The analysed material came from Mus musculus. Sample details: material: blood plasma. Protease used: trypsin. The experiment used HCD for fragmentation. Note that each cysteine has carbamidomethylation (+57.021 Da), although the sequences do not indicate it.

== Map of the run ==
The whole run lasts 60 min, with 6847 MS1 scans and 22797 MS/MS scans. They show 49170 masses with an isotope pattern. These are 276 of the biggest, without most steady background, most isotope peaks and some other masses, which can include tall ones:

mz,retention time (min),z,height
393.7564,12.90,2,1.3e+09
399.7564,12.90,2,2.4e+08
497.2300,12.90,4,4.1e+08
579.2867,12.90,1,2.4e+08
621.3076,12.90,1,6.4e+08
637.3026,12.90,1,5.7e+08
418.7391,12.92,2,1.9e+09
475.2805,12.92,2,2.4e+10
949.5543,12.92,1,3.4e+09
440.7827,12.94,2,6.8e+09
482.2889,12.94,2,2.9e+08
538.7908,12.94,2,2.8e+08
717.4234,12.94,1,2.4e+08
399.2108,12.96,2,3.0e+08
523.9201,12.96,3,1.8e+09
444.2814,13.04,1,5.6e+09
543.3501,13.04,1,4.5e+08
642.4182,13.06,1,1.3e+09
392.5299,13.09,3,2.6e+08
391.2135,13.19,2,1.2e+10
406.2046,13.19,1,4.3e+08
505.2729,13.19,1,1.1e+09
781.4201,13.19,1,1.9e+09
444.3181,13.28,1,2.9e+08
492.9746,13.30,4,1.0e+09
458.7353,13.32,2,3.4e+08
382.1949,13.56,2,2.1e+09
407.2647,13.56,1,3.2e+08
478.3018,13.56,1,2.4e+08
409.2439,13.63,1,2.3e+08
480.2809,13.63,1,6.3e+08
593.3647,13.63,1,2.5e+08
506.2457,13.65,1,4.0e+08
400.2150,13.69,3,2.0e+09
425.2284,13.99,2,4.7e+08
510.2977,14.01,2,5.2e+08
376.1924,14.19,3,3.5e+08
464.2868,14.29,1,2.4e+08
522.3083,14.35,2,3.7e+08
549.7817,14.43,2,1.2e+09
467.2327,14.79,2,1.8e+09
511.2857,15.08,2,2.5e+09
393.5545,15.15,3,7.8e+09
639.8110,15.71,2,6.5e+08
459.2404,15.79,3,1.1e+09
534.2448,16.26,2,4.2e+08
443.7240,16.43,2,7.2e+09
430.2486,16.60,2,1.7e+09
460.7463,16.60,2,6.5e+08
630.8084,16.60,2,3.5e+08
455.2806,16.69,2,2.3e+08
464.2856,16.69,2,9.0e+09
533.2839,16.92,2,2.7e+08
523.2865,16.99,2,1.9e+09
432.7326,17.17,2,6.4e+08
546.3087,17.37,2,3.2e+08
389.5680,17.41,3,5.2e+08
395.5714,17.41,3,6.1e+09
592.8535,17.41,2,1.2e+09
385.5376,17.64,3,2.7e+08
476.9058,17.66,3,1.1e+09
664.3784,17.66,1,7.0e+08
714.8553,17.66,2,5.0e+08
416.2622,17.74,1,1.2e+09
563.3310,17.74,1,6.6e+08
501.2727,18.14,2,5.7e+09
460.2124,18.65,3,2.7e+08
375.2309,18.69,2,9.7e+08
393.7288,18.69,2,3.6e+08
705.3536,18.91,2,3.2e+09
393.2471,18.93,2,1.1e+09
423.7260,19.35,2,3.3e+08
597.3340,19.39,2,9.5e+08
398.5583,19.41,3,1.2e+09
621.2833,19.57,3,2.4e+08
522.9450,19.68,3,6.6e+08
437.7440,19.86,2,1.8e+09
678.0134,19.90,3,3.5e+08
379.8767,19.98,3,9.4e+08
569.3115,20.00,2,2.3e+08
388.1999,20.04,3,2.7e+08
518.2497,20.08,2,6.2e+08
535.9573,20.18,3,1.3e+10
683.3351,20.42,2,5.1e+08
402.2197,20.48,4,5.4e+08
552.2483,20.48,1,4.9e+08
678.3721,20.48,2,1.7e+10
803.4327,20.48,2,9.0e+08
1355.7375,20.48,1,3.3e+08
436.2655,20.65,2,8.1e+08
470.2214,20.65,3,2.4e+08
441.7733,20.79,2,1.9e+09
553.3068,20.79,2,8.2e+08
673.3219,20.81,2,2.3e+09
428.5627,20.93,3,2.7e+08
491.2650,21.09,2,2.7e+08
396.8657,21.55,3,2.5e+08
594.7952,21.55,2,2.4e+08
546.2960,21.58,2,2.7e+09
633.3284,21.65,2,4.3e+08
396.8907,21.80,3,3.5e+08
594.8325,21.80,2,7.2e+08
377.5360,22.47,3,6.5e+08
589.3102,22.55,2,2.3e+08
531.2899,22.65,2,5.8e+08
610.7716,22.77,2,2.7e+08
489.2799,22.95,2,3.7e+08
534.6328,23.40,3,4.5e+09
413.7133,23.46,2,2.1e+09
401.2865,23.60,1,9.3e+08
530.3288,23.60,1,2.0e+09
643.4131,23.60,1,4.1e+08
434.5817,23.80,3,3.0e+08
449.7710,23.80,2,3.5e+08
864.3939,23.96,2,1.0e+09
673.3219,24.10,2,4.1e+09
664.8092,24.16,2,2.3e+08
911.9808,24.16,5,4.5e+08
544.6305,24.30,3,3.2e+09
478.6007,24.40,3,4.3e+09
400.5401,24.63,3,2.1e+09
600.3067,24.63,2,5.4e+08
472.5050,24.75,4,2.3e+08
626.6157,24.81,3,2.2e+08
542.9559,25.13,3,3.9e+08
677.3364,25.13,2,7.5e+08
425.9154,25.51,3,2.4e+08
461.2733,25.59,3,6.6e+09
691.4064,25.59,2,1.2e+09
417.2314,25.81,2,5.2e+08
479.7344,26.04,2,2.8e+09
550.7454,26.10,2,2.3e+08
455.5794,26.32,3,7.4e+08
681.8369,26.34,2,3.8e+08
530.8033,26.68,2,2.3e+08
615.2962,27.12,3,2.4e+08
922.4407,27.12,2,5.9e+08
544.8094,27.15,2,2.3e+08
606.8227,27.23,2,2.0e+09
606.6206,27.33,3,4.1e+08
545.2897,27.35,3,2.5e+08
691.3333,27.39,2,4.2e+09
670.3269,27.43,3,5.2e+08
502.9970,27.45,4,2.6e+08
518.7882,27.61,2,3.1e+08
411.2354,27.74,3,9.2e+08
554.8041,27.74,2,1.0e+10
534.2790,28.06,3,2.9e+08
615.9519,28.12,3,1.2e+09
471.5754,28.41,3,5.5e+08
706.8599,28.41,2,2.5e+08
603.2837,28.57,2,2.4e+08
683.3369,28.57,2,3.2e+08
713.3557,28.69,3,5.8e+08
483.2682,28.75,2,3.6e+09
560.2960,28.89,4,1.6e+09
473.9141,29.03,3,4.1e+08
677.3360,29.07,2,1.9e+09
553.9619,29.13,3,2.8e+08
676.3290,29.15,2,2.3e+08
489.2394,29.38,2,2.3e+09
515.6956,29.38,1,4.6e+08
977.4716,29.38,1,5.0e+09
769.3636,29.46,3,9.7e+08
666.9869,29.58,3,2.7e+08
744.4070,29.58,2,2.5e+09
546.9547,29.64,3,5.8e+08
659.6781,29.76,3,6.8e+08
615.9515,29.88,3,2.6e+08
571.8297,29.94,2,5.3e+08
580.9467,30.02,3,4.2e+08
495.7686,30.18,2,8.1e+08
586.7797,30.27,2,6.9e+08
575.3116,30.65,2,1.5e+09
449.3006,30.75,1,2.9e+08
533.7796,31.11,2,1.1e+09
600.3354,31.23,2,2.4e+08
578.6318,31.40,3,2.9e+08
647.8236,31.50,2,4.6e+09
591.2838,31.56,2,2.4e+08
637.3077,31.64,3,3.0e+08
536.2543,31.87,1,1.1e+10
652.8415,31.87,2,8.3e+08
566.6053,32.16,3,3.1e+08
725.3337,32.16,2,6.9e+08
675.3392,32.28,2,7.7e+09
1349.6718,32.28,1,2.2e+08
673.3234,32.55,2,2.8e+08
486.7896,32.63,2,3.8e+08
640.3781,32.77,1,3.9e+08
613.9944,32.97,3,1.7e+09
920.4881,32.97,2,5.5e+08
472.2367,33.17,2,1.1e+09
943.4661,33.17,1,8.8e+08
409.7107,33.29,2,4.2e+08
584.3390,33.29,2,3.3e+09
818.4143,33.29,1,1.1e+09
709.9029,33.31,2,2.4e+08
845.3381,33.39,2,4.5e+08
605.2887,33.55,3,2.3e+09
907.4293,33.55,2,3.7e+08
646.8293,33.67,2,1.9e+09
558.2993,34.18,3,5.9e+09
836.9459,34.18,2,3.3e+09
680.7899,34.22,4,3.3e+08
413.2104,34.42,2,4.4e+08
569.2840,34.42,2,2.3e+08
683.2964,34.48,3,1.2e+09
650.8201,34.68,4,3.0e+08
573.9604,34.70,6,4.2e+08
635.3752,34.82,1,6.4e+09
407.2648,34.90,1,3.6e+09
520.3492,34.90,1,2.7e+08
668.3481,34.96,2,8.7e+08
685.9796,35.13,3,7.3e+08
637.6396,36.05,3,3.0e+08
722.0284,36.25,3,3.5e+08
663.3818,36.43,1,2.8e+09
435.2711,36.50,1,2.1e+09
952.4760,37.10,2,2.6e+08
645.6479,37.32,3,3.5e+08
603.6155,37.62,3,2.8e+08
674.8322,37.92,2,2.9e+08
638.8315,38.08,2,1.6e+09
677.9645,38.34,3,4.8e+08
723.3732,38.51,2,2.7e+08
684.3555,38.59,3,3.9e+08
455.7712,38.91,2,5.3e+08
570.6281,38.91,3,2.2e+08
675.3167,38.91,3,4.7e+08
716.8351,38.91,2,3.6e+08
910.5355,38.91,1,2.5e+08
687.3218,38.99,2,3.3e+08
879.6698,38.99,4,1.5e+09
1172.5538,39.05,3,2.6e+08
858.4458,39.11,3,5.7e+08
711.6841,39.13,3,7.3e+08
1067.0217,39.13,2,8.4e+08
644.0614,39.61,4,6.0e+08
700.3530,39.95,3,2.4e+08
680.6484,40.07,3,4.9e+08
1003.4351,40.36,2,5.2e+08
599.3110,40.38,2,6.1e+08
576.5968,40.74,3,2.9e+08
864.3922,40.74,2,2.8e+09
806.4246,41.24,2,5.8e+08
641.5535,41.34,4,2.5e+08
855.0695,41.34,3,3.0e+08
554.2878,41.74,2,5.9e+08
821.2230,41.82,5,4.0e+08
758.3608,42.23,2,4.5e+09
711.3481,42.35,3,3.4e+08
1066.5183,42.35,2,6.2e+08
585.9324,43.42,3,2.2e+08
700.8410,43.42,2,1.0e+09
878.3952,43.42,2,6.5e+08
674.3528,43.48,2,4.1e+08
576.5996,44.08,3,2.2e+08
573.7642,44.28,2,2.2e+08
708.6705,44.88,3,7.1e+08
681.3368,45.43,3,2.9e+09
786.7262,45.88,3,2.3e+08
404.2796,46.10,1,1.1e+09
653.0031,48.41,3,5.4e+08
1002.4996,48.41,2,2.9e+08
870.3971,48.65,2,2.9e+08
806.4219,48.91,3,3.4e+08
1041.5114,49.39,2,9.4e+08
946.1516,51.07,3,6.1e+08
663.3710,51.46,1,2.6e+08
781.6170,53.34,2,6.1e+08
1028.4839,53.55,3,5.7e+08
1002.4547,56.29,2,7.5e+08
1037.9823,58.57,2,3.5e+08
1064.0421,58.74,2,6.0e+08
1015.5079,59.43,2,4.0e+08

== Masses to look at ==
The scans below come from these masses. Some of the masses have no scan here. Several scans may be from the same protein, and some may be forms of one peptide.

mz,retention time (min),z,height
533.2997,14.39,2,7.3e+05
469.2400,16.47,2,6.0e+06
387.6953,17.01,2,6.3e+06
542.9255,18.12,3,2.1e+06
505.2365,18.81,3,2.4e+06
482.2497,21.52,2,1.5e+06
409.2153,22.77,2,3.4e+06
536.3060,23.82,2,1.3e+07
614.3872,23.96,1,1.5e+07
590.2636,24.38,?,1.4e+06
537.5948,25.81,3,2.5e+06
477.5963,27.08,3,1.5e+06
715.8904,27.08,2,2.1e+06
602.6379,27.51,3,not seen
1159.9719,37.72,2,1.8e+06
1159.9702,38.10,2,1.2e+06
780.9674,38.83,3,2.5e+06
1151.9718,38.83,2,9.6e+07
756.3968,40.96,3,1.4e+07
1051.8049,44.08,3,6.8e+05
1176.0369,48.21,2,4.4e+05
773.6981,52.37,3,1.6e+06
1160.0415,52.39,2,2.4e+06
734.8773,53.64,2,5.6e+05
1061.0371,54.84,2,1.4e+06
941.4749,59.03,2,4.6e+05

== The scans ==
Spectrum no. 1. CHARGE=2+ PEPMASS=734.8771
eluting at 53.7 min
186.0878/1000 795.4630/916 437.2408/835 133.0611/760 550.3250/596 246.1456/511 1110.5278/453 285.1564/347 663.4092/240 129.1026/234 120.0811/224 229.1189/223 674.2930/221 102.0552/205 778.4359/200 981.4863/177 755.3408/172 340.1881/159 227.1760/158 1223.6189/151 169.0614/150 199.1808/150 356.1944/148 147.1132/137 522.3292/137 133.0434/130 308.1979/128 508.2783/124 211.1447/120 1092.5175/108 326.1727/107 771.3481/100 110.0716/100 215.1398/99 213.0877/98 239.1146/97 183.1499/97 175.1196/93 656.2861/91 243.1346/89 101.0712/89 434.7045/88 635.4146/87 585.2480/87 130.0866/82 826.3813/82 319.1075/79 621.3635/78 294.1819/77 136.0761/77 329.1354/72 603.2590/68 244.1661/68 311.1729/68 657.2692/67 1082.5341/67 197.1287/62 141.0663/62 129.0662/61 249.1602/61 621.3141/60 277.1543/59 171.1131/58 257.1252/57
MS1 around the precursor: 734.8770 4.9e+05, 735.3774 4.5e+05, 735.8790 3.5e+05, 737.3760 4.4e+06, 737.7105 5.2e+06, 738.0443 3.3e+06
Interpreted peaks: 133.06 y1, 246.15 y2, 795.46 y7, 186.09 b2, 285.16 b3, 356.19 b4, 603.26 b6, 674.29 b7, 771.35 b8, 981.49 b10, 1110.53 b11, 1223.62 b12, 229.12 y2-NH3, 778.44 y7-NH3, 169.06 b2-NH3, 585.25 b6-H2O, 656.29 b7-H2O, 657.27 b7-NH3, 1092.52 b11-H2O, 1082.53 a11, 171.11 int. VA, 183.15 int. PL-CO, 199.18 int. IL-CO, 211.14 int. PL, 215.14 int. LE-CO, 227.18 int. IL, 243.13 int. LE, 308.20 int. PPL, 319.11 int. ASC, 340.19 int. PLE, 437.24 int. PPLE, 550.33 int. PPLEI, 663.41 int. PPLEIL, 101.07 imm Q, 102.06 imm E, 133.04 imm C(cam)
What it could be:
- GQVASCAPPLEILN [99%]
Protein: Complement factor H (Cfh, P06909)

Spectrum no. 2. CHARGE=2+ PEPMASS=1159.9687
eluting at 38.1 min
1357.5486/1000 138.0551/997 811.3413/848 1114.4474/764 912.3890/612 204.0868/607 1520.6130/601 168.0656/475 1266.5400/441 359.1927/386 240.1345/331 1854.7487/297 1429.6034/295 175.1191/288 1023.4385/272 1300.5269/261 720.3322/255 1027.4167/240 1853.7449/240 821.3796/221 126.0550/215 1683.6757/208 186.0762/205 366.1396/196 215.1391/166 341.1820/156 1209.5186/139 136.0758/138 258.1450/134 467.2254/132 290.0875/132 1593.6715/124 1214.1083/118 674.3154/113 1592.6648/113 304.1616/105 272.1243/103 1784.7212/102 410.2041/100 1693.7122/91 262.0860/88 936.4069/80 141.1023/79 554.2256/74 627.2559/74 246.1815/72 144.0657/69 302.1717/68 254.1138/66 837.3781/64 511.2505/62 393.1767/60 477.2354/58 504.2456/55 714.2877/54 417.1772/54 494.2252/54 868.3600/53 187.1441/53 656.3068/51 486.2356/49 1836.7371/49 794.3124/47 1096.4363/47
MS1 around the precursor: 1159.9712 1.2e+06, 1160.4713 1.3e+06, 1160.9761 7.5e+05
Interpreted peaks: no assignments
What it could be: unidentified

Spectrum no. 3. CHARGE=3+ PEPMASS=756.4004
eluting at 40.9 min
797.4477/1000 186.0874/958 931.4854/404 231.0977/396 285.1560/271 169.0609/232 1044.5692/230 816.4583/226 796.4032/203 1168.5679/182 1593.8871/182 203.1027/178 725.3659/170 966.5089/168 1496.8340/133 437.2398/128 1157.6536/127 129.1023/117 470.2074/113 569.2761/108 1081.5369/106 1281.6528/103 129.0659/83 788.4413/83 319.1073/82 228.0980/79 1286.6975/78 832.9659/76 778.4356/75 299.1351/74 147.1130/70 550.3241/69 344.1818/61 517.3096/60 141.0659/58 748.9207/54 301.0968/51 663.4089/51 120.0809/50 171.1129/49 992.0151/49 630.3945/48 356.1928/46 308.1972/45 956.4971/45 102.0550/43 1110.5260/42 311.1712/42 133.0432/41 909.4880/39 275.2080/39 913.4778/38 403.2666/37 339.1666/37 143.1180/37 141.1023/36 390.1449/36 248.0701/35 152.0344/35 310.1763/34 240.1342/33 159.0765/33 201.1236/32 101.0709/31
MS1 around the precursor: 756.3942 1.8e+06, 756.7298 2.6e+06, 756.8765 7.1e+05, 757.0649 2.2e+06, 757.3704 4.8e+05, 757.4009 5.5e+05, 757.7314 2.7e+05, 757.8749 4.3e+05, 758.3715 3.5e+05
Compared with scan 1, this peptide measures about 798.44 Da heavier. Shared peaks include that scan's b2, b3, b4 and b11. Moved by the same mass: that scan's y1 to 931.49 (y9 here), y2 to 1044.57 (y10 here), y7 to 1593.89 (y15 here).
Interpreted peaks: 147.11 y1, 275.21 y2, 403.27 y4, 517.31 y5, 630.39 y6, 816.46 y8, 931.49 y9, 1044.57 y10, 1157.65 y11, 1286.70 y12, 1496.83 y14, 748.92 y14++, 1593.89 y15, 797.45 y15++, 832.97 y16++, 956.50 y18++, 992.02 y19++, 186.09 b2, 285.16 b3, 356.19 b4, 1110.53 b11, 129.10 y1-H2O, 913.48 y9-H2O, 788.44 y15-H2O++, 169.06 b2-NH3, 339.17 b4-NH3, 129.07 int. GA, 141.07 int. AS-H2O, 143.12 int. VA-CO, 159.08 int. AS, 171.11 int. VA, 248.07 int. SC, 301.10 int. ASC-H2O, 308.20 int. PPL, 319.11 int. ASC, 390.14 int. ASCA, 437.24 int. PPLE, 550.32 int. PPLEI, 663.41 int. PPLEIL, 101.07 imm Q, 102.06 imm E, 133.04 imm C(cam)
What it could be:
- GQVASCAPPLEILN(+0.98)GEINGAKK [90%]
Protein: Complement factor H (Cfh, P06909)

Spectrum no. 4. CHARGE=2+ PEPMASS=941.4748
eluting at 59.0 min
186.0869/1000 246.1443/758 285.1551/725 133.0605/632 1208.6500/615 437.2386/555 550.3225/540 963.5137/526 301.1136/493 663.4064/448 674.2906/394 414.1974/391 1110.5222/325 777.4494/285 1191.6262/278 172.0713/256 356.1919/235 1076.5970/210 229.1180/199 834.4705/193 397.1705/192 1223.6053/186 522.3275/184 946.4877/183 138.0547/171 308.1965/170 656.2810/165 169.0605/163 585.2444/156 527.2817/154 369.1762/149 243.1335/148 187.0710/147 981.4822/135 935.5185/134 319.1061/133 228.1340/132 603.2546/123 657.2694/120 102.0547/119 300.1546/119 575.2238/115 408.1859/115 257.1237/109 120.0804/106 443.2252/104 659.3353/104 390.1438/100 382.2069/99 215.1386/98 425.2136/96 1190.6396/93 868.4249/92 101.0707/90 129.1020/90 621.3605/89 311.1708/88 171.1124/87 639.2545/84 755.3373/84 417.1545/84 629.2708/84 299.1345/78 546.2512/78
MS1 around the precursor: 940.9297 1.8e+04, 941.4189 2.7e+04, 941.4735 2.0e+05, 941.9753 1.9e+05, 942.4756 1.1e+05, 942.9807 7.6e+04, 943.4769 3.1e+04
Against scan 1, the neutral mass is about 413.20 Da heavier. The peaks in common include scan 1's b4, b6, b7, b10, b11, b12, y1 and y2. Shifted by that mass: that scan's y7 to 1208.65 (y11 here).
Interpreted peaks: 133.06 y1, 246.14 y2, 546.25 y5, 659.34 y6, 1208.65 y11, 186.09 b2, 285.16 b3, 356.19 b4, 443.23 b5, 603.25 b6, 674.29 b7, 981.48 b10, 1110.52 b11, 1223.61 b12, 228.13 y2-H2O, 229.12 y2-NH3, 414.20 y4-H2O, 1190.64 y11-H2O, 1191.63 y11-NH3, 169.06 b2-NH3, 425.21 b5-H2O, 585.24 b6-H2O, 656.28 b7-H2O, 657.27 b7-NH3, 171.11 int. VA, 172.07 int. NG, 187.07 int. GE, 215.14 int. LE-CO, 243.13 int. LE, 300.15 int. GEI, 301.11 int. NGE, 308.20 int. PPL, 319.11 int. ASC, 390.14 int. ASCA, 437.24 int. PPLE, 550.32 int. PPLEI, 663.41 int. PPLEIL, 101.07 imm Q, 102.05 imm E
What it could be:
- GQVASCAPPLEILNGEIN [99%]
Protein: Complement factor H (Cfh, P06909)

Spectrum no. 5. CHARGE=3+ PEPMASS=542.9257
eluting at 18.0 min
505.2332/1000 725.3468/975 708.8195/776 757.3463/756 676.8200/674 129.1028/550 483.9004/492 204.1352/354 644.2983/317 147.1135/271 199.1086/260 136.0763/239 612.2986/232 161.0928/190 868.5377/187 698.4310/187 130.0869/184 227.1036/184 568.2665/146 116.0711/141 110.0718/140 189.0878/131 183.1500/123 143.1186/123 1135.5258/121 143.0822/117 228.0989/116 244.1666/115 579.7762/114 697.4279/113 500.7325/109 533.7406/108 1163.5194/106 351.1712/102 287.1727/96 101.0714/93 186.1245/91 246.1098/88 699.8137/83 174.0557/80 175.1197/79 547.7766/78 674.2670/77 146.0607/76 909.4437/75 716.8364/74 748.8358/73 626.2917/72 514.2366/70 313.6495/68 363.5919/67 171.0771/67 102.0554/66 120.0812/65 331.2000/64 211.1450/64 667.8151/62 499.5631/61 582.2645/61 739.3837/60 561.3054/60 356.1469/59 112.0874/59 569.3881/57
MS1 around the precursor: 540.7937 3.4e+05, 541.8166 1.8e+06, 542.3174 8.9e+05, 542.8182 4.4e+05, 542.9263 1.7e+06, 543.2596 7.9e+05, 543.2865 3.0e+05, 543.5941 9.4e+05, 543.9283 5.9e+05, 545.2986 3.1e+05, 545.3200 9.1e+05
Interpreted peaks: 147.11 y1, 204.14 y2, 351.17 y3, 514.24 y4, 674.27 y5, 579.78 y9++, 644.30 y10++, 708.82 y11++, 757.35 y12++, 505.23 y12+++, 211.15 b2, 739.38 b6, 129.10 y1-H2O, 130.09 y1-NH3, 186.12 y2-H2O, 287.17 y3-CH4SO, 547.78 y9-CH4SO++, 612.30 y10-CH4SO++, 676.82 y11-CH4SO++, 699.81 y11-H2O++, 725.35 y12-CH4SO++, 748.84 y12-NH3++, 183.15 a2, 356.15 int. PEE, 626.29 int. PEENR, 102.06 imm E, 112.09 imm R-NH3, 136.08 imm Y
What it could be:
- IPEENRITCYM(+15.99)GK [99%]
Protein: Complement factor H (Cfh, P06909)

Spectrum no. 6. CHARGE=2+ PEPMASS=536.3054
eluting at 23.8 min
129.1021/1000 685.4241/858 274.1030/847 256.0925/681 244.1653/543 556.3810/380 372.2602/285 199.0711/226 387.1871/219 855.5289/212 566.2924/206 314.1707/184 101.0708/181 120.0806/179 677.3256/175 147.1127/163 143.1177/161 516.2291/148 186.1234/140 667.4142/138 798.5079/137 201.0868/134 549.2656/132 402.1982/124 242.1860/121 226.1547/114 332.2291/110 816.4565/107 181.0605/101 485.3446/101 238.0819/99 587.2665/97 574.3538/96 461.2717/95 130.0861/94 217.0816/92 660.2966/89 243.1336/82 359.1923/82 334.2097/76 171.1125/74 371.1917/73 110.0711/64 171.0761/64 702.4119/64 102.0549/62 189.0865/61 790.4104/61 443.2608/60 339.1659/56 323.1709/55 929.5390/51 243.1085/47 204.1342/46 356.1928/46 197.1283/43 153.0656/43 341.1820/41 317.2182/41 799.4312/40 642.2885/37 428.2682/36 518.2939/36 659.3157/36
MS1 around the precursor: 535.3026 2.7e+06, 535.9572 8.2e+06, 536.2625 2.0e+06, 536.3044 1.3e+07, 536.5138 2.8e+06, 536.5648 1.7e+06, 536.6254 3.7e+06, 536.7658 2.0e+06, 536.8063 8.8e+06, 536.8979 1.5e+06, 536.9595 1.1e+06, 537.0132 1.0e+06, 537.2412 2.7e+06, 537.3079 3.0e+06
Interpreted peaks: 147.11 y1, 244.17 y2, 372.26 y3, 485.34 y4, 556.38 y5, 685.42 y6, 798.51 y7, 855.53 y8, 428.27 y8++, 217.08 b2, 274.10 b3, 387.19 b4, 516.23 b5, 587.27 b6, 129.10 y1-H2O, 130.09 y1-NH3, 226.15 y2-H2O, 667.41 y6-H2O, 334.21 y6-H2O++, 199.07 b2-H2O, 256.09 b3-H2O, 189.09 a2, 359.19 a4, 143.12 int. GI-CO, 171.11 int. GI, 201.09 int. EA, 242.19 int. IK, 243.13 int. IE, 314.17 int. IEA, 371.19 int. GIEA, 102.05 imm E
What it could be:
- (+27.99)-STGIEAIKPK [90%]
Protein: Complement factor H (Cfh, P06909)

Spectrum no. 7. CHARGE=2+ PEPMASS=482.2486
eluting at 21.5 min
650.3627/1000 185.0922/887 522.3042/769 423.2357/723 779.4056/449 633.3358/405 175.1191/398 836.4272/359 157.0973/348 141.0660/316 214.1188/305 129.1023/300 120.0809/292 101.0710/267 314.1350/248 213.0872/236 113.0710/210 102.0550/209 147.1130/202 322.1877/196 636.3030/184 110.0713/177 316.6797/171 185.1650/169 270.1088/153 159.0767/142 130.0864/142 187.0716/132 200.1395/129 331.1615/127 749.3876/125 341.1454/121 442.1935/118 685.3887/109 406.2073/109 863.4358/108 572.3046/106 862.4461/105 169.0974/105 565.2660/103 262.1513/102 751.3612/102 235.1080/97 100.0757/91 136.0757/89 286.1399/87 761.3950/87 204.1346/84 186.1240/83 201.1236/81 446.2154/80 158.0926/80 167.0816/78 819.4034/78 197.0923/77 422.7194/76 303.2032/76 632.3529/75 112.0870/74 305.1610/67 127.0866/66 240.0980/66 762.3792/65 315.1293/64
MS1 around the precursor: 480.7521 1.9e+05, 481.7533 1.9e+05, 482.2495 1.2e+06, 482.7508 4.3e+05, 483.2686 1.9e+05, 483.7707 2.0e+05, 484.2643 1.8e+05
Interpreted peaks: 175.12 y1, 322.19 y2, 423.24 y3, 522.30 y4, 650.36 y5, 779.41 y6, 836.43 y7, 185.09 b2, 314.14 b3, 442.19 b4, 158.09 y1-NH3, 305.16 y2-NH3, 406.21 y3-NH3, 632.35 y5-H2O, 633.34 y5-NH3, 316.68 y5-H2O++, 761.40 y6-H2O, 762.38 y6-NH3, 819.40 y7-NH3, 167.08 b2-H2O, 100.08 a1, 157.10 a2, 286.14 a3, 159.08 int. GE-CO, 187.07 int. GE, 201.12 int. VT, 315.13 int. GEQ, 101.07 imm Q, 102.06 imm E, 112.09 imm R-NH3, 120.08 imm F
What it could be:
- (+26.02)-TGEQVTFR [85%]
Protein: Complement factor H (Cfh, P06909)

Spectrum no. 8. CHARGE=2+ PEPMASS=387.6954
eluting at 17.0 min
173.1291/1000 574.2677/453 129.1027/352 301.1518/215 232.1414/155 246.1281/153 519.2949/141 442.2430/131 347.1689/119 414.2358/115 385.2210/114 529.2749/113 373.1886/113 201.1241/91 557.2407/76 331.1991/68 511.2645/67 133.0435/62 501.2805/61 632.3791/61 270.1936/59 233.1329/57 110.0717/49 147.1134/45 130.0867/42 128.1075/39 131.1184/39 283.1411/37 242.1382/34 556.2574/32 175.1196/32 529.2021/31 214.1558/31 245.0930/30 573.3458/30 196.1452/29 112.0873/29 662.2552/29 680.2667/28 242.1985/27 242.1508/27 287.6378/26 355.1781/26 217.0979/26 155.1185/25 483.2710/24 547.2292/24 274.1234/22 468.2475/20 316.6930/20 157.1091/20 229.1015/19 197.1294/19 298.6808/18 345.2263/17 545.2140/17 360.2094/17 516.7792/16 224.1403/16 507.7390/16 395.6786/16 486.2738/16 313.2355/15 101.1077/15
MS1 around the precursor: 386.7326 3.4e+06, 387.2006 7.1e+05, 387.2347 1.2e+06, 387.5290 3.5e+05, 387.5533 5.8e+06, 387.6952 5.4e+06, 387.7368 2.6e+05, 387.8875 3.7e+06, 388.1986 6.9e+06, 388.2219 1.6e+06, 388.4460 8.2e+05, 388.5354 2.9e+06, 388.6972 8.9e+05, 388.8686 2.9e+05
Interpreted peaks: 147.11 y1, 301.15 y3, 414.24 y4, 574.27 y5, 287.64 y5++, 201.12 b2, 129.10 y1-H2O, 130.09 y1-NH3, 283.14 y3-H2O, 557.24 y5-NH3, 173.13 a2, 246.13 int. IC-CO, 274.12 int. IC, 101.11 imm K, 133.04 imm C(cam)
What it could be:
- SICIN(-17.03)GK [65%]
Protein: Complement factor H (Cfh, P06909), if the peptide is right

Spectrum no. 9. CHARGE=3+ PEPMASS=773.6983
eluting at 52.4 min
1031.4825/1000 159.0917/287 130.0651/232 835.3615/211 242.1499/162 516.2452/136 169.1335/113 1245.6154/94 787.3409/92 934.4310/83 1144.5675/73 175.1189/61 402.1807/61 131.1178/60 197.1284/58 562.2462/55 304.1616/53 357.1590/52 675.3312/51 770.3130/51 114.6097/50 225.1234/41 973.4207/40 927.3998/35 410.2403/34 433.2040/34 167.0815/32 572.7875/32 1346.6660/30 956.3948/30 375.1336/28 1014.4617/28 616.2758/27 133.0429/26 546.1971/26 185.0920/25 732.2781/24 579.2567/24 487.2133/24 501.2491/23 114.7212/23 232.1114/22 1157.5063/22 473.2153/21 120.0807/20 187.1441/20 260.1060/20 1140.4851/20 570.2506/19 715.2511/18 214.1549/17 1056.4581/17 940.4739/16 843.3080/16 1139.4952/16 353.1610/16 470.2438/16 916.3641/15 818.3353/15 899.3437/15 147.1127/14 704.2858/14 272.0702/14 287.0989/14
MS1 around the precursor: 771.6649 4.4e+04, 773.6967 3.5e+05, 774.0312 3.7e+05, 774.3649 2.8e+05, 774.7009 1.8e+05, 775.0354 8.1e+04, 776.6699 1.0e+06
Interpreted peaks: 175.12 y1, 304.16 y2, 433.20 y3, 562.25 y4, 675.33 y5, 835.36 y6, 934.43 y7, 1031.48 y8, 516.25 y8++, 1144.57 y9, 572.79 y9++, 1245.62 y10, 1346.67 y11, 242.15 b2, 402.18 b3, 501.25 b4, 616.28 b5, 787.34 b7, 973.42 b8, 818.34 y6-NH3, 1014.46 y8-NH3, 225.12 b2-NH3, 770.31 b7-NH3, 956.39 b8-NH3, 1056.46 b9-H2O, 1157.51 b10-H2O, 214.15 a2, 169.13 int. PV-CO, 197.13 int. PV, 232.11 int. CV-CO, 260.11 int. CV, 287.10 int. DGN, 357.16 int. PVC, 375.13 int. CVD, 470.24 int. LPVC, 133.04 imm C(cam), 159.09 imm W
What it could be:
- IQCVDGNWTTLPVCIEEER [99%]
Protein: Complement factor H (Cfh, P06909)

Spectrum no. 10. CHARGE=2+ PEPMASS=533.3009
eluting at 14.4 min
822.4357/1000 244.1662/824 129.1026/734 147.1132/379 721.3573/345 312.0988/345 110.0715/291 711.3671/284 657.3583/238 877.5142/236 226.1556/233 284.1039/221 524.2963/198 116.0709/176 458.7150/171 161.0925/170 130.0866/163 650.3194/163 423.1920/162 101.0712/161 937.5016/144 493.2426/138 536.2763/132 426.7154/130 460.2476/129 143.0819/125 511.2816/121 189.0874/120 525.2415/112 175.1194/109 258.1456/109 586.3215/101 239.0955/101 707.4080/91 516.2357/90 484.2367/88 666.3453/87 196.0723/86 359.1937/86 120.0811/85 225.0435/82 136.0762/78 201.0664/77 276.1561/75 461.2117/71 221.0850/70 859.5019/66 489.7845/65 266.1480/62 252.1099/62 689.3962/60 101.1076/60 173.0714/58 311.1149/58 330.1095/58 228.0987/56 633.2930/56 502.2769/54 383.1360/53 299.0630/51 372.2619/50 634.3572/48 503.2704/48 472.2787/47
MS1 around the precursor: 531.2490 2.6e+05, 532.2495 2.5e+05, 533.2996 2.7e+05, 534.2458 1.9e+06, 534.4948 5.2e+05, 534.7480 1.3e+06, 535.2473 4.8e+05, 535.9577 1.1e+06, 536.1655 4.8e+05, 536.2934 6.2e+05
Against scan 6, this peptide measures about 6.01 Da lighter. The peaks in common include scan 6's y1, y2 and y3.
Interpreted peaks: 147.11 y1, 244.17 y2, 372.26 y3, 707.41 y6, 877.51 y8, 489.78 y9++, 189.09 b2, 359.19 b4, 822.44 b8, 460.25 b9++, 129.10 y1-H2O, 130.09 y1-NH3, 226.16 y2-H2O, 689.40 y6-H2O, 859.50 y8-H2O, 228.10 b3-H2O, 161.09 a2, 524.30 parent-H2O++, 101.11 imm K
What it could be:
- STGIEAIKPK and a sodium ion in place of a proton (+21.982 Da), position not fixed by the fragments [90%]
Protein: Complement factor H (Cfh, P06909)

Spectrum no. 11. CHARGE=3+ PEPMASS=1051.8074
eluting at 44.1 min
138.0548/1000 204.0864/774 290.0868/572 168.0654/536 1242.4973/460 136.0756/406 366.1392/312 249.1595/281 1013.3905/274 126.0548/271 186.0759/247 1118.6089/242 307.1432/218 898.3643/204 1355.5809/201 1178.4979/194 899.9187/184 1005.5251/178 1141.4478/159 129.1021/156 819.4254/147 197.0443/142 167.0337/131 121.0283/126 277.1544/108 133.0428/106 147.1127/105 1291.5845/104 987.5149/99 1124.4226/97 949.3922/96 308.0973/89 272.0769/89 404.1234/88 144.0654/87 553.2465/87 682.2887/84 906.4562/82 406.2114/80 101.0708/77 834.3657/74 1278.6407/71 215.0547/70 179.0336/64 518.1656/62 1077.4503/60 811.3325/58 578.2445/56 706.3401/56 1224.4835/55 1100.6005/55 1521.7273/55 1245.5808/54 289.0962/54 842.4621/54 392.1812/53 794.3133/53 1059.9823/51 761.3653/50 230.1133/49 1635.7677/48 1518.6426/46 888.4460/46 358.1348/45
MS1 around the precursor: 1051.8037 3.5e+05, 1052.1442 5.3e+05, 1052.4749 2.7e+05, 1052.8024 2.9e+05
Interpreted peaks: 147.11 y1, 307.14 y2, 406.21 y3, 553.25 y4, 682.29 y5, 811.33 y6, 898.36 y7, 1013.39 y8, 1141.45 y9, 1242.50 y10, 1355.58 y11, 1518.64 y12, 277.15 b2, 392.18 b3, 578.24 b5, 706.34 b6, 819.43 b7, 906.46 b8, 1005.53 b9, 1118.61 b10, 1278.64 b11, 1521.73 b13, 761.37 b13++, 1635.77 b14, 899.92 b15++, 129.10 y1-H2O, 834.37 y7-CH4SO, 949.39 y8-CH4SO, 1077.45 y9-CH4SO, 1124.42 y9-NH3, 1178.50 y10-CH4SO, 1224.48 y10-H2O, 1291.58 y11-CH4SO, 888.45 b8-H2O, 987.51 b9-H2O, 1100.60 b10-H2O, 249.16 a2, 230.11 int. TQ, 289.10 int. CQ, 358.13 int. QDN, 404.12 int. CQD, 518.17 int. CQDN, 101.07 imm Q, 133.04 imm C(cam), 136.08 imm Y
What it could be:
- YLDGEKLSVLCQDNYLTQDSEEM(+15.99)VCK [99%]
Protein: Complement factor H (Cfh, P06909)

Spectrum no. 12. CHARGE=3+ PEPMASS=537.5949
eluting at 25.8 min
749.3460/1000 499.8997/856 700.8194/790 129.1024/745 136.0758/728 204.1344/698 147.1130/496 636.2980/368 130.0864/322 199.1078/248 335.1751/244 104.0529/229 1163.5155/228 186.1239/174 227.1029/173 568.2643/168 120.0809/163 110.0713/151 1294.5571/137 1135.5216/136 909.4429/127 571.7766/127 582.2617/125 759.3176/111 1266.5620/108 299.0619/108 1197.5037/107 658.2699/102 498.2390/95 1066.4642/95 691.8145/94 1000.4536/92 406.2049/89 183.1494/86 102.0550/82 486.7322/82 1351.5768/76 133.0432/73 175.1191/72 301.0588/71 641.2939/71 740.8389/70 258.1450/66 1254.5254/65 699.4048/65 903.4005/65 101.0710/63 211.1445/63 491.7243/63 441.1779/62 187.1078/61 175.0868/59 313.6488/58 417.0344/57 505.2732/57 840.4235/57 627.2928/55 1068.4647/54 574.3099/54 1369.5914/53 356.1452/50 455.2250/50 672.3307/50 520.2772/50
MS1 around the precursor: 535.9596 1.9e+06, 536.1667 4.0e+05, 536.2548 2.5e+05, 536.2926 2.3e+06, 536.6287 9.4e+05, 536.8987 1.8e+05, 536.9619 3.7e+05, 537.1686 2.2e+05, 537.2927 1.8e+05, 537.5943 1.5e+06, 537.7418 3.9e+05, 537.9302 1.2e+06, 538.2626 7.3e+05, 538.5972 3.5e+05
Relative to scan 5, this peptide measures about 15.99 Da lighter. The peaks in common include scan 5's b2, y1 and y2. Moved by the same mass, divided by the ion's charge: scan 5's y3 to 335.18, y4 to 498.24, y5 to 658.27, y9++ to 571.78, y10++ to 636.30.
Interpreted peaks: 147.11 y1, 204.13 y2, 335.18 y3, 498.24 y4, 658.27 y5, 759.32 y6, 571.78 y9++, 636.30 y10++, 700.82 y11++, 749.35 y12++, 499.90 y12+++, 211.14 b2, 129.10 y1-H2O, 130.09 y1-NH3, 186.12 y2-H2O, 187.11 y2-NH3, 627.29 y10-H2O++, 691.81 y11-H2O++, 740.84 y12-NH3++, 183.15 a2, 199.11 int. PE-CO, 227.10 int. PE, 356.15 int. PEE, 102.06 imm E, 104.05 imm M, 133.04 imm C(cam), 136.08 imm Y
What it could be:
- IPEENRITCYMGK [99%]
Protein: Complement factor H (Cfh, P06909)

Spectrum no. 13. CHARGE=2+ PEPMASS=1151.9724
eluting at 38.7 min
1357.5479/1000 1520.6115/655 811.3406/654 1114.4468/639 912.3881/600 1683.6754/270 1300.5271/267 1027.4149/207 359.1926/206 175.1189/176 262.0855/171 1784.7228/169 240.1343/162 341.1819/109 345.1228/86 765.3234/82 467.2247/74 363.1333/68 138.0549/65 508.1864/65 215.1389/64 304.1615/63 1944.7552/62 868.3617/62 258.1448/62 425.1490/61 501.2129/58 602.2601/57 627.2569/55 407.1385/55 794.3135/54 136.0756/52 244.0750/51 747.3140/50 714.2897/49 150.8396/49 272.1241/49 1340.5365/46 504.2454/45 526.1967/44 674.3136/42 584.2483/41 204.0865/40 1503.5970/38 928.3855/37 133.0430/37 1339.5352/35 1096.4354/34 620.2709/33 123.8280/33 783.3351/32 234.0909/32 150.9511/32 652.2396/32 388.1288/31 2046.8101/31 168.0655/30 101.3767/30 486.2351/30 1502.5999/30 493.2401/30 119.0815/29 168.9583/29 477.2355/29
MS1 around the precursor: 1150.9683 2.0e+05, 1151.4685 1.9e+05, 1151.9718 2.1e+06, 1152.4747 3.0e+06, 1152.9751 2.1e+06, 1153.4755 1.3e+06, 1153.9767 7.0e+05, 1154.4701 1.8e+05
Interpreted peaks: 175.12 y1, 304.16 y2, 467.22 y3, 627.26 y4, 714.29 y5, 811.34 y6, 912.39 y7, 1027.41 y8, 1114.45 y9, 1300.53 y10, 1357.55 y11, 1520.61 y12, 1683.68 y13, 1784.72 y14, 1944.76 y15, 258.14 b3, 359.19 b4, 620.27 b6, 783.34 b7, 794.31 y6-NH3, 1096.44 y9-H2O, 1339.54 y11-H2O, 1502.60 y12-H2O, 1503.60 y12-NH3, 240.13 b3-H2O, 341.18 b4-H2O, 501.21 b5-H2O, 602.26 b6-H2O, 765.32 b7-H2O, 928.39 b8-H2O, 215.14 int. IT, 234.09 int. TC-CO, 244.08 int. TC-H2O, 262.09 int. TC, 345.12 int. PSC, 363.13 int. TCT, 407.14 int. CTY-H2O, 425.15 int. CTY, 508.19 int. PSCY, 526.20 int. TCTY, 133.04 imm C(cam), 136.08 imm Y, 1340.54 y11-H2O isotope
What it could be:
- GSITCTYYGWSDTPSCYER [99%]
Protein: Complement factor H (Cfh, P06909)

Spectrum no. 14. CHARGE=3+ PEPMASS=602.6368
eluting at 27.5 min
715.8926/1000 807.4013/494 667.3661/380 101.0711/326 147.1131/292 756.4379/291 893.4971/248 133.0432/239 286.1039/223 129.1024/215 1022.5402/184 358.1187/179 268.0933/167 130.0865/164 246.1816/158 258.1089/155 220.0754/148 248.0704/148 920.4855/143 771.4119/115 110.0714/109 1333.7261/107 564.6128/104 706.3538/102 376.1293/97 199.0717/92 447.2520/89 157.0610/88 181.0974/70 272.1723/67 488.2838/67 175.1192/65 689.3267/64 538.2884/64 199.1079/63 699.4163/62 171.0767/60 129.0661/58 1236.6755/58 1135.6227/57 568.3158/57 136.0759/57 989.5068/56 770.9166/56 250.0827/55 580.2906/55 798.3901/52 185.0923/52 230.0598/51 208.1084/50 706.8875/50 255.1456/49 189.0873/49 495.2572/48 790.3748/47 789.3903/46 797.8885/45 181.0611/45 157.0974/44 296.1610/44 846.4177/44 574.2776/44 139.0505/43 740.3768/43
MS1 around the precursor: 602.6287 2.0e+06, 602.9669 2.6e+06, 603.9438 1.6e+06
Interpreted peaks: 175.12 y1, 272.17 y2, 699.42 y6, 756.44 y7, 893.50 y8, 447.25 y8++, 1022.54 y9, 1135.62 y10, 568.32 y10++, 1236.68 y11, 1333.73 y12, 667.37 y12++, 715.89 y13++, 248.07 b2, 376.13 b3, 255.15 y2-NH3, 706.89 y13-H2O++, 770.92 y14-H2O++, 771.41 y14-NH3++, 230.06 b2-H2O, 358.12 b3-H2O, 133.04 a1, 220.08 a2, 181.10 int. PT-H2O, 199.11 int. PT, 296.16 int. PPT, 538.29 int. PPTIE, 101.07 imm Q, 110.07 imm H
What it could be:
- CSQPPTIEHGSINLPR [99%]
Protein: Complement factor H (Cfh, P06909)

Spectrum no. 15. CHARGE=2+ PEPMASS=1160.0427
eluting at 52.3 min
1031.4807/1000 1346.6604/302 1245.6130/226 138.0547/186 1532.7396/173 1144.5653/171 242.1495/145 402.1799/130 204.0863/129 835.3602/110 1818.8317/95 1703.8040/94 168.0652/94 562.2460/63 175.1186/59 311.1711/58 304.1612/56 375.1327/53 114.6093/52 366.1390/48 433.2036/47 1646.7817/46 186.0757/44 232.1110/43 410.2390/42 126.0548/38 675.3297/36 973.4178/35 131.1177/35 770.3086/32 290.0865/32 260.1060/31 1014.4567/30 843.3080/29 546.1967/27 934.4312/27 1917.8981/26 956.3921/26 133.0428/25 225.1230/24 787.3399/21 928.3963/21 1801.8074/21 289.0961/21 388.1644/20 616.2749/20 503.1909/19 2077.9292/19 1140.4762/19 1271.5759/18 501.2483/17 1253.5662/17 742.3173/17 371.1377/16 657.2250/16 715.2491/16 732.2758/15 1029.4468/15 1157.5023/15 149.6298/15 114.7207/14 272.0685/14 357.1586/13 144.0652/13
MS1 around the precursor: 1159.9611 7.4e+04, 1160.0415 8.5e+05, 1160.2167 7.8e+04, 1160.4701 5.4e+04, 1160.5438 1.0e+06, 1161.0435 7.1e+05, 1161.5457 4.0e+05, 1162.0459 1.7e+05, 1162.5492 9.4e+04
The same neutral mass as scan 9, in a different charge state and at about the same time. Recurring here: that scan's y4, y5, y6, y7, y8, y9, y10 and y11.
Interpreted peaks: 175.12 y1, 304.16 y2, 433.20 y3, 562.25 y4, 675.33 y5, 835.36 y6, 934.43 y7, 1031.48 y8, 1144.57 y9, 1245.61 y10, 1346.66 y11, 1532.74 y12, 1646.78 y13, 1703.80 y14, 1818.83 y15, 1917.90 y16, 2077.93 y17, 242.15 b2, 402.18 b3, 501.25 b4, 616.27 b5, 787.34 b7, 973.42 b8, 1014.46 y8-NH3, 1801.81 y15-NH3, 225.12 b2-NH3, 770.31 b7-NH3, 956.39 b8-NH3, 1157.50 b10-H2O, 1271.58 b11-NH3, 232.11 int. CV-CO, 260.11 int. CV, 289.10 int. QC, 357.16 int. PVC, 375.13 int. CVD, 388.16 int. QCV, 503.19 int. QCVD, 133.04 imm C(cam)
What it could be:
- IQCVDGNWTTLPVCIEEER [99%]
Protein: Complement factor H (Cfh, P06909)

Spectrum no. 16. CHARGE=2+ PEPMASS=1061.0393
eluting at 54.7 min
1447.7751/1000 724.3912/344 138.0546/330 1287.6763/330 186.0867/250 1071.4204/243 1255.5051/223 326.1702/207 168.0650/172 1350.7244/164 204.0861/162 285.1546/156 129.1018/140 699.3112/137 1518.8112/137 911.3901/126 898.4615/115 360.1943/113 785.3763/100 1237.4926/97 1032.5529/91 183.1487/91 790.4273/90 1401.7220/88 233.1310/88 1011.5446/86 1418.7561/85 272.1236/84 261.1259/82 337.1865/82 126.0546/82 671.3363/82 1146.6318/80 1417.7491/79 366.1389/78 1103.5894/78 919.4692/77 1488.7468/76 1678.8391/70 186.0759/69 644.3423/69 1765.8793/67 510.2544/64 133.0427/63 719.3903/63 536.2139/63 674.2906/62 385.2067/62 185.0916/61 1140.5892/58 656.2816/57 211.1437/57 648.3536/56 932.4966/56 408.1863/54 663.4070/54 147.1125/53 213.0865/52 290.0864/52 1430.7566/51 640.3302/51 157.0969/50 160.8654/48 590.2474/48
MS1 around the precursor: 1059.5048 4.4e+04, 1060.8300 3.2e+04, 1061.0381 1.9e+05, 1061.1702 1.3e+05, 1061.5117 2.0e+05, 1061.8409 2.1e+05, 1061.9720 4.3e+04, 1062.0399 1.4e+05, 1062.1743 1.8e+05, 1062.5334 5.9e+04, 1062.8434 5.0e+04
Relative to scan 4, the neutral mass is about 239.13 Da heavier. Recurring here: scan 4's b2, b3 and b7. Moved by the same mass: that scan's y5 to 785.38 (y8 here), y6 to 898.46 (y9 here), y11 to 1447.78 (y14 here).
Interpreted peaks: 147.11 y1, 671.34 y7, 785.38 y8, 898.46 y9, 1011.54 y10, 1140.59 y11, 1350.72 y13, 1447.78 y14, 724.39 y14++, 1518.81 y15, 1678.84 y16, 1765.88 y17, 186.09 b2, 285.15 b3, 674.29 b7, 129.10 y1-H2O, 1430.76 y14-NH3, 656.28 b7-H2O, 663.41 int. PPLEIL, 133.04 imm C(cam)
What it could be:
- GQVASCAPPLEILNGEIN(-17.03)GAK [65%]
Protein: Complement factor H (Cfh, P06909), if the peptide is right

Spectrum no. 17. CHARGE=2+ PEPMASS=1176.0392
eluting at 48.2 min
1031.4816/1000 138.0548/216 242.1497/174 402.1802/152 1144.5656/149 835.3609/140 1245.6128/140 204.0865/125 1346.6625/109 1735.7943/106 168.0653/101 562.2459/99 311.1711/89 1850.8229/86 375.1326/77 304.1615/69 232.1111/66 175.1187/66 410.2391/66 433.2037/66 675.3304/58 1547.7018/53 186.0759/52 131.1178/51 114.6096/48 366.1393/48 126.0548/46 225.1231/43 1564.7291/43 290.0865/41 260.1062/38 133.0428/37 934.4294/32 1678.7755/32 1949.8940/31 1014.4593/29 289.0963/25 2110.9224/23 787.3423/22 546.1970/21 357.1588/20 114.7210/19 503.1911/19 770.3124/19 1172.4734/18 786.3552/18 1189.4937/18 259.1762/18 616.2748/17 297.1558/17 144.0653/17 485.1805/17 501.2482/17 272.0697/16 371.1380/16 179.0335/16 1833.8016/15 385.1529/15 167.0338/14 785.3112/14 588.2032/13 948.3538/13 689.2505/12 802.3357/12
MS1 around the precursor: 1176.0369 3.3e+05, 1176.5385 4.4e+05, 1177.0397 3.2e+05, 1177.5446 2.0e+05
Compared with scan 9, this peptide measures about 31.99 Da heavier. Shared peaks include that scan's y4, y5, y6, y7, y8, y9, y10 and y11.
Interpreted peaks: 175.12 y1, 304.16 y2, 433.20 y3, 562.25 y4, 675.33 y5, 835.36 y6, 934.43 y7, 1031.48 y8, 1144.57 y9, 1245.61 y10, 1346.66 y11, 1564.73 y12, 1678.78 y13, 1735.79 y14, 1850.82 y15, 1949.89 y16, 242.15 b2, 402.18 b3, 501.25 b4, 616.27 b5, 787.34 b7, 1014.46 y8-NH3, 1547.70 y12-NH3, 1833.80 y15-NH3, 225.12 b2-NH3, 385.15 b3-NH3, 770.31 b7-NH3, 1189.49 b10-H2O, 232.11 int. CV-CO, 260.11 int. CV, 289.10 int. QC, 357.16 int. PVC, 375.13 int. CVD, 503.19 int. QCVD, 133.04 imm C(cam)
What it could be:
- IQCVDGNW(+31.99)TTLPVCIEEER [90%]
Protein: Complement factor H (Cfh, P06909)

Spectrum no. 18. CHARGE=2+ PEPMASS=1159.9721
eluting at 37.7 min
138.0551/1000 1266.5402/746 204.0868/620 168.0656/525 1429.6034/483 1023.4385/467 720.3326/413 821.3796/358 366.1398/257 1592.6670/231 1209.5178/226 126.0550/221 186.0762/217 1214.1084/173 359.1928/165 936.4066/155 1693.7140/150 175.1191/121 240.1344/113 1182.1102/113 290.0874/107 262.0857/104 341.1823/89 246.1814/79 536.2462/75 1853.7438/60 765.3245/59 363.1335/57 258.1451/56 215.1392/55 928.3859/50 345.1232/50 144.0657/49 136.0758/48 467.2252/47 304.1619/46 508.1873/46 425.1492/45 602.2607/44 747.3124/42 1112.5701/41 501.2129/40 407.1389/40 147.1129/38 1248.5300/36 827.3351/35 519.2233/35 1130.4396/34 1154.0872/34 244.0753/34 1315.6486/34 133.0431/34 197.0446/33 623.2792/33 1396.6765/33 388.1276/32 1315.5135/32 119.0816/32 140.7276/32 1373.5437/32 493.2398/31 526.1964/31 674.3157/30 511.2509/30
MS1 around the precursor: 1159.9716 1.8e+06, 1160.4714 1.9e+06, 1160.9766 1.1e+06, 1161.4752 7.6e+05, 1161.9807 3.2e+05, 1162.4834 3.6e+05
Interpreted peaks: 175.12 y1, 304.16 y2, 467.23 y3, 827.34 y6, 928.39 y7, 1130.44 y9, 1373.54 y11, 258.15 b3, 359.19 b4, 519.22 b5, 240.13 b3-H2O, 341.18 b4-H2O, 501.21 b5-H2O, 602.26 b6-H2O, 765.32 b7-H2O, 133.04 imm C(cam), 136.08 imm Y
What it could be:
- GSITCTYYGWSDTP(+15.99)SCYER [40%]
Protein: Complement factor H (Cfh, P06909), if the peptide is right

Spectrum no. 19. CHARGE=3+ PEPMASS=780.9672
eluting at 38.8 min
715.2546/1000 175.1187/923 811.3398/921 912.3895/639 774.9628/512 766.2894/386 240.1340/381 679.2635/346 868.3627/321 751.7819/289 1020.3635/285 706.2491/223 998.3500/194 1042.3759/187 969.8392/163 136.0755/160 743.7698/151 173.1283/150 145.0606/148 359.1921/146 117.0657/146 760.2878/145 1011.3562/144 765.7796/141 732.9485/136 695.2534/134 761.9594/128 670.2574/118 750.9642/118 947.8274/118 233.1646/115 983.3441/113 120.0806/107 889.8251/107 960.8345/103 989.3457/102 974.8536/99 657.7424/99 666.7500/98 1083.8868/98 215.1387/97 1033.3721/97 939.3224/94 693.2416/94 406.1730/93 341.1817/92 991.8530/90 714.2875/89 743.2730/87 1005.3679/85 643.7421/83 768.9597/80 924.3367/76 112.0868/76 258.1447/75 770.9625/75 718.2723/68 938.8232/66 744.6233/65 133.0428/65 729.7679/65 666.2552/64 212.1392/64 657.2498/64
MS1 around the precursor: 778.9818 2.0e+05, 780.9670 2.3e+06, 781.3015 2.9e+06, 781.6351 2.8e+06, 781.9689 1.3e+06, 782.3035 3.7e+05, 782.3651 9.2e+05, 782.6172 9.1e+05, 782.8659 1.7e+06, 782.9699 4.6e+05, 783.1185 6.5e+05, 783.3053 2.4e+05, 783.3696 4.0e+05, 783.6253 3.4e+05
Interpreted peaks: 175.12 y1, 714.29 y5, 811.34 y6, 406.17 y6++, 912.39 y7, 991.85 y15++, 1042.38 y16++, 695.25 y16+++, 732.95 y17+++, 761.96 y18+++, 145.06 b2, 258.14 b3, 359.19 b4, 983.34 y15-NH3++, 1033.37 y16-H2O++, 240.13 b3-H2O, 341.18 b4-H2O, 117.07 a2, 774.96 parent-H2O+++, 215.14 int. IT, 112.09 imm R-NH3, 133.04 imm C(cam), 136.08 imm Y
What it could be:
- GSITCTYYGWSDTPSCYER plus a calcium ion in place of two protons (+37.947 Da), site not determined [40%]
Protein: Complement factor H (Cfh, P06909), if the peptide is right

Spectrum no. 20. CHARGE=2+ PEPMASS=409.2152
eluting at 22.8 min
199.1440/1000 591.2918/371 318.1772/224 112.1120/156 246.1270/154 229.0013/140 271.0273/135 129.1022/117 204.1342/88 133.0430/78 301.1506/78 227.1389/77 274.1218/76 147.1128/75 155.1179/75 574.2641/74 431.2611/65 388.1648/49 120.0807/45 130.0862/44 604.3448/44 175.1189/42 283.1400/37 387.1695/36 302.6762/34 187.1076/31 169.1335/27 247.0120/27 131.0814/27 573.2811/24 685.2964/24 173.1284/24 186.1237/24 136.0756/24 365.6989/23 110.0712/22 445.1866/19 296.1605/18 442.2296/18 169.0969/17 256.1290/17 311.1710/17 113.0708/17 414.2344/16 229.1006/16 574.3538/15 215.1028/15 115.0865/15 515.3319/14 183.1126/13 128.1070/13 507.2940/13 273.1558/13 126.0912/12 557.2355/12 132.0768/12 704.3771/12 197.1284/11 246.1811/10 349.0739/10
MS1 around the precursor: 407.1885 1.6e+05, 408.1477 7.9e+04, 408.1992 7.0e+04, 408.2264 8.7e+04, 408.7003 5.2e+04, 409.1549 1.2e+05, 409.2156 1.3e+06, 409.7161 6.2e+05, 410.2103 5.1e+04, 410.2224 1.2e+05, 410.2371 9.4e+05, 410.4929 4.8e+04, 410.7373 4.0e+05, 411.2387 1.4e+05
Interpreted peaks: 147.11 y1, 204.13 y2, 318.18 y3, 431.26 y4, 591.29 y5, 704.38 y6, 227.14 b2, 387.17 b3, 129.10 y1-H2O, 130.09 y1-NH3, 186.12 y2-H2O, 187.11 y2-NH3, 301.15 y3-NH3, 414.23 y4-NH3, 574.26 y5-NH3, 199.14 a2, 246.13 int. IC-CO, 274.12 int. IC, 388.16 int. CIN, 445.19 int. CING, 133.04 imm C(cam)
What it could be:
- (+26.02)-SICINGK [80%]
Protein: Complement factor H (Cfh, P06909), if the peptide is right

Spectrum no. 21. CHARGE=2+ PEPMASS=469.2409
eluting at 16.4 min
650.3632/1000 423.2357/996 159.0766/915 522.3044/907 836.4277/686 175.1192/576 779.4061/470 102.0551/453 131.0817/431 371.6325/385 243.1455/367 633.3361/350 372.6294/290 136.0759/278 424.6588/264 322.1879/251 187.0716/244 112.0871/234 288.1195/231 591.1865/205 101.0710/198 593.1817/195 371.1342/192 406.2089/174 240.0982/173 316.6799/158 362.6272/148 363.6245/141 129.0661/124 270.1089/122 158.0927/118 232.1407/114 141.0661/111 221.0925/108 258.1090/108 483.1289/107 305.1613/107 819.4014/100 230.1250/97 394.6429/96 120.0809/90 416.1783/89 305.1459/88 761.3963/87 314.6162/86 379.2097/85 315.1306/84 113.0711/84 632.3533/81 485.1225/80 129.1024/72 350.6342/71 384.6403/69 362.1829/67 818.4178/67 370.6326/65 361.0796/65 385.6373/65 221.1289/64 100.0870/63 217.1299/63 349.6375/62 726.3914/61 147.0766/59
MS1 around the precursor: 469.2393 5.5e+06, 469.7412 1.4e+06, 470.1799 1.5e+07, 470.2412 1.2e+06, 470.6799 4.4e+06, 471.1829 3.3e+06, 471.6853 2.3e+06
Relative to scan 7, the neutral mass is about 26.02 Da lighter. Recurring here: scan 7's y1, y2, y3, y4, y5, y6 and y7. Shifted by that mass: scan 7's b2 to 159.08, b3 to 288.12, b4 to 416.18.
Interpreted peaks: 175.12 y1, 322.19 y2, 423.24 y3, 522.30 y4, 650.36 y5, 779.41 y6, 836.43 y7, 159.08 b2, 288.12 b3, 416.18 b4, 158.09 y1-NH3, 305.16 y2-NH3, 406.21 y3-NH3, 632.35 y5-H2O, 633.34 y5-NH3, 316.68 y5-H2O++, 761.40 y6-H2O, 818.42 y7-H2O, 819.40 y7-NH3, 141.07 b2-H2O, 270.11 b3-H2O, 131.08 a2, 187.07 int. GE, 240.10 int. EQ-H2O, 258.11 int. EQ, 315.13 int. GEQ, 101.07 imm Q, 102.06 imm E, 112.09 imm R-NH3, 120.08 imm F
What it could be:
- TGEQVTFR [99%]
Protein: Complement factor H (Cfh, P06909)

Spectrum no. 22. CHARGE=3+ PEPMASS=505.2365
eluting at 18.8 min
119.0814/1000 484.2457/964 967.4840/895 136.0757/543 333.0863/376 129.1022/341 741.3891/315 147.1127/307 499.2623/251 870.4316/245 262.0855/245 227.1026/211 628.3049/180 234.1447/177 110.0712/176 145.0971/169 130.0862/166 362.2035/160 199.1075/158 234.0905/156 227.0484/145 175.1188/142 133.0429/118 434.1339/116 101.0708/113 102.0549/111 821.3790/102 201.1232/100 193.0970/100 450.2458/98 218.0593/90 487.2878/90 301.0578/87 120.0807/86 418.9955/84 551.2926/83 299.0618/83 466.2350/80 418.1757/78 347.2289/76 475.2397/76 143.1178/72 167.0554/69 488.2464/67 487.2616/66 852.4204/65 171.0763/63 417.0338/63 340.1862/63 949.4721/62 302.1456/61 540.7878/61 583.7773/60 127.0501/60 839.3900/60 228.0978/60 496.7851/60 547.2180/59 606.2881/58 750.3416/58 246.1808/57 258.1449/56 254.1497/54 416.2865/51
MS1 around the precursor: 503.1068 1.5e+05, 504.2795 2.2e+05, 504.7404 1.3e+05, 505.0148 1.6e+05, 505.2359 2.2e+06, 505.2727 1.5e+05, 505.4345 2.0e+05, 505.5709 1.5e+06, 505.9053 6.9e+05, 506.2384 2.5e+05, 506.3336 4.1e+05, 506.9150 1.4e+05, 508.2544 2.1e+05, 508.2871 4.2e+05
Interpreted peaks: 147.11 y1, 362.20 y4, 499.26 y5, 628.30 y6, 741.39 y7, 870.43 y8, 967.48 y9, 484.25 y9++, 540.79 y10++, 262.09 b2, 434.13 b4, 547.22 b5, 129.10 y1-H2O, 130.09 y1-NH3, 201.12 y2-NH3, 852.42 y8-H2O, 949.47 y9-H2O, 475.24 y9-H2O++, 234.09 a2, 199.11 int. PE-CO, 218.06 int. CG, 227.10 int. PE, 333.09 int. CGD, 340.19 int. IPE, 606.29 int. PELEH, 102.05 imm E, 110.07 imm H, 133.04 imm C(cam)
What it could be:
- TCGDIPELEHGSAK [99%]
Protein: Complement factor H (Cfh, P06909)

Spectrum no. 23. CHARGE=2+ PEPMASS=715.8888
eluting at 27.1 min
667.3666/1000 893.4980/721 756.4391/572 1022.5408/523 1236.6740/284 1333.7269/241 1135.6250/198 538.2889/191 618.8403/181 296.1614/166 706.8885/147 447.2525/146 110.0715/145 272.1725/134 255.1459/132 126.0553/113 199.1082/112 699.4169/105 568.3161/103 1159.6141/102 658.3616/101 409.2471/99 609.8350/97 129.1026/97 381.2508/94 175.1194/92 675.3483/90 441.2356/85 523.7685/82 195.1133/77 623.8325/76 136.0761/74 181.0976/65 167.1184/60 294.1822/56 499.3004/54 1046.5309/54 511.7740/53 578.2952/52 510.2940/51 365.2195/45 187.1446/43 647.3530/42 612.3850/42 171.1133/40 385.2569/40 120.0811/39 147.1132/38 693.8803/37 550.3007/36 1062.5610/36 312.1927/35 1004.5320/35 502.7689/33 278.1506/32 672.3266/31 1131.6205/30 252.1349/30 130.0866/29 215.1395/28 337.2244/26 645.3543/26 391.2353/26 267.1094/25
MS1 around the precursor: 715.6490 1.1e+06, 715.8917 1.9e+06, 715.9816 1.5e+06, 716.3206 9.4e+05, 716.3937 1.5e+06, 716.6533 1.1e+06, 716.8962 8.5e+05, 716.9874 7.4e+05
Compared with scan 14, the neutral mass is about 375.13 Da lighter. The peaks in common include that scan's y8, y8++, y9, y10, y10++, y11, y12 and y12++.
Interpreted peaks: 175.12 y1, 272.17 y2, 385.26 y3, 499.30 y4, 612.39 y5, 699.42 y6, 756.44 y7, 893.50 y8, 447.25 y8++, 1022.54 y9, 511.77 y9++, 1135.63 y10, 568.32 y10++, 1236.67 y11, 618.84 y11++, 1333.73 y12, 667.37 y12++, 195.11 b2, 296.16 b3, 409.25 b4, 538.29 b5, 675.35 b6, 1046.53 b10, 523.77 b10++, 1159.61 b11, 255.15 y2-NH3, 1004.53 y9-H2O, 502.77 y9-H2O++, 609.84 y11-H2O++, 658.36 y12-H2O++, 278.15 b3-H2O, 391.24 b4-H2O, 167.12 a2, 381.25 a4, 510.29 a5, 647.35 a6, 1131.62 a11, 706.89 parent-H2O++, 171.11 int. PT-CO, 181.10 int. PT-H2O, 187.14 int. TI-CO, 199.11 int. PT, 215.14 int. TI, 267.11 int. EH, 294.18 int. PTI-H2O, 312.19 int. PTI, 441.24 int. PTIE, 578.30 int. PTIEH, 110.07 imm H
What it could be:
- PPTIEHGSINLPR [99%]
Protein: Complement factor H (Cfh, P06909)

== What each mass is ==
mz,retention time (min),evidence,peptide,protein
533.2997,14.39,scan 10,"STGIEAIKPK, carrying a sodium ion in place of a proton (+21.982 Da) at an undetermined site",Cfh
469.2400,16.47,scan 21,TGEQVTFR,Cfh
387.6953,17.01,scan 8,SICIN(-17.03)GK (uncertain),"Cfh, if the peptide is right"
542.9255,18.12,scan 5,IPEENRITCYM(+15.99)GK,Cfh
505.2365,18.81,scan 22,TCGDIPELEHGSAK,Cfh
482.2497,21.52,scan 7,(+26.02)-TGEQVTFR,Cfh
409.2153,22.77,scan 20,(+26.02)-SICINGK (uncertain),"Cfh, if the peptide is right"
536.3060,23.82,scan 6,(+27.99)-STGIEAIKPK,Cfh
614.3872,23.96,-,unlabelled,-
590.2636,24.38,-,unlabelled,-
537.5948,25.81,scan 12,IPEENRITCYMGK,Cfh
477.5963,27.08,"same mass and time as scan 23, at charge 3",PPTIEHGSINLPR,Cfh
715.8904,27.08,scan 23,PPTIEHGSINLPR,Cfh
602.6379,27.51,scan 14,CSQPPTIEHGSINLPR,Cfh
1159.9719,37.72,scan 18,GSITCTYYGWSDTP(+15.99)SCYER (only a guess),"Cfh, if the peptide is right"
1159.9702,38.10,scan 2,unlabelled,-
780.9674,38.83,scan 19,"GSITCTYYGWSDTPSCYER, carrying a calcium ion in place of two protons (+37.947 Da) at an undetermined site (only a guess)","Cfh, if the peptide is right"
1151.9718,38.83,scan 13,GSITCTYYGWSDTPSCYER,Cfh
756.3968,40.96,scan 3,GQVASCAPPLEILN(+0.98)GEINGAKK,Cfh
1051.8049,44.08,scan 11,YLDGEKLSVLCQDNYLTQDSEEM(+15.99)VCK,Cfh
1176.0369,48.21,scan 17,IQCVDGNW(+31.99)TTLPVCIEEER,Cfh
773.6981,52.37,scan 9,IQCVDGNWTTLPVCIEEER,Cfh
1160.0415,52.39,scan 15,IQCVDGNWTTLPVCIEEER,Cfh
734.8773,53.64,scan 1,GQVASCAPPLEILN,Cfh
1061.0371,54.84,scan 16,GQVASCAPPLEILNGEIN(-17.03)GAK (uncertain),"Cfh, if the peptide is right"
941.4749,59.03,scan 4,GQVASCAPPLEILNGEIN,Cfh

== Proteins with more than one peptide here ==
- Scans 1, 3, 4, 5, 6, 7, 9, 10, 11, 12, 13, 14, 15, 17, 21, 22 and 23: 12 peptides of Complement factor H (Cfh, P06909). These scans cover residues 549-567, 624-645, 670-702, 757-766, 826-851, 867-882, 912-924 and 1015-1022 of its 1234 residues. Scans 8, 16, 18, 19 and 20 may belong here too.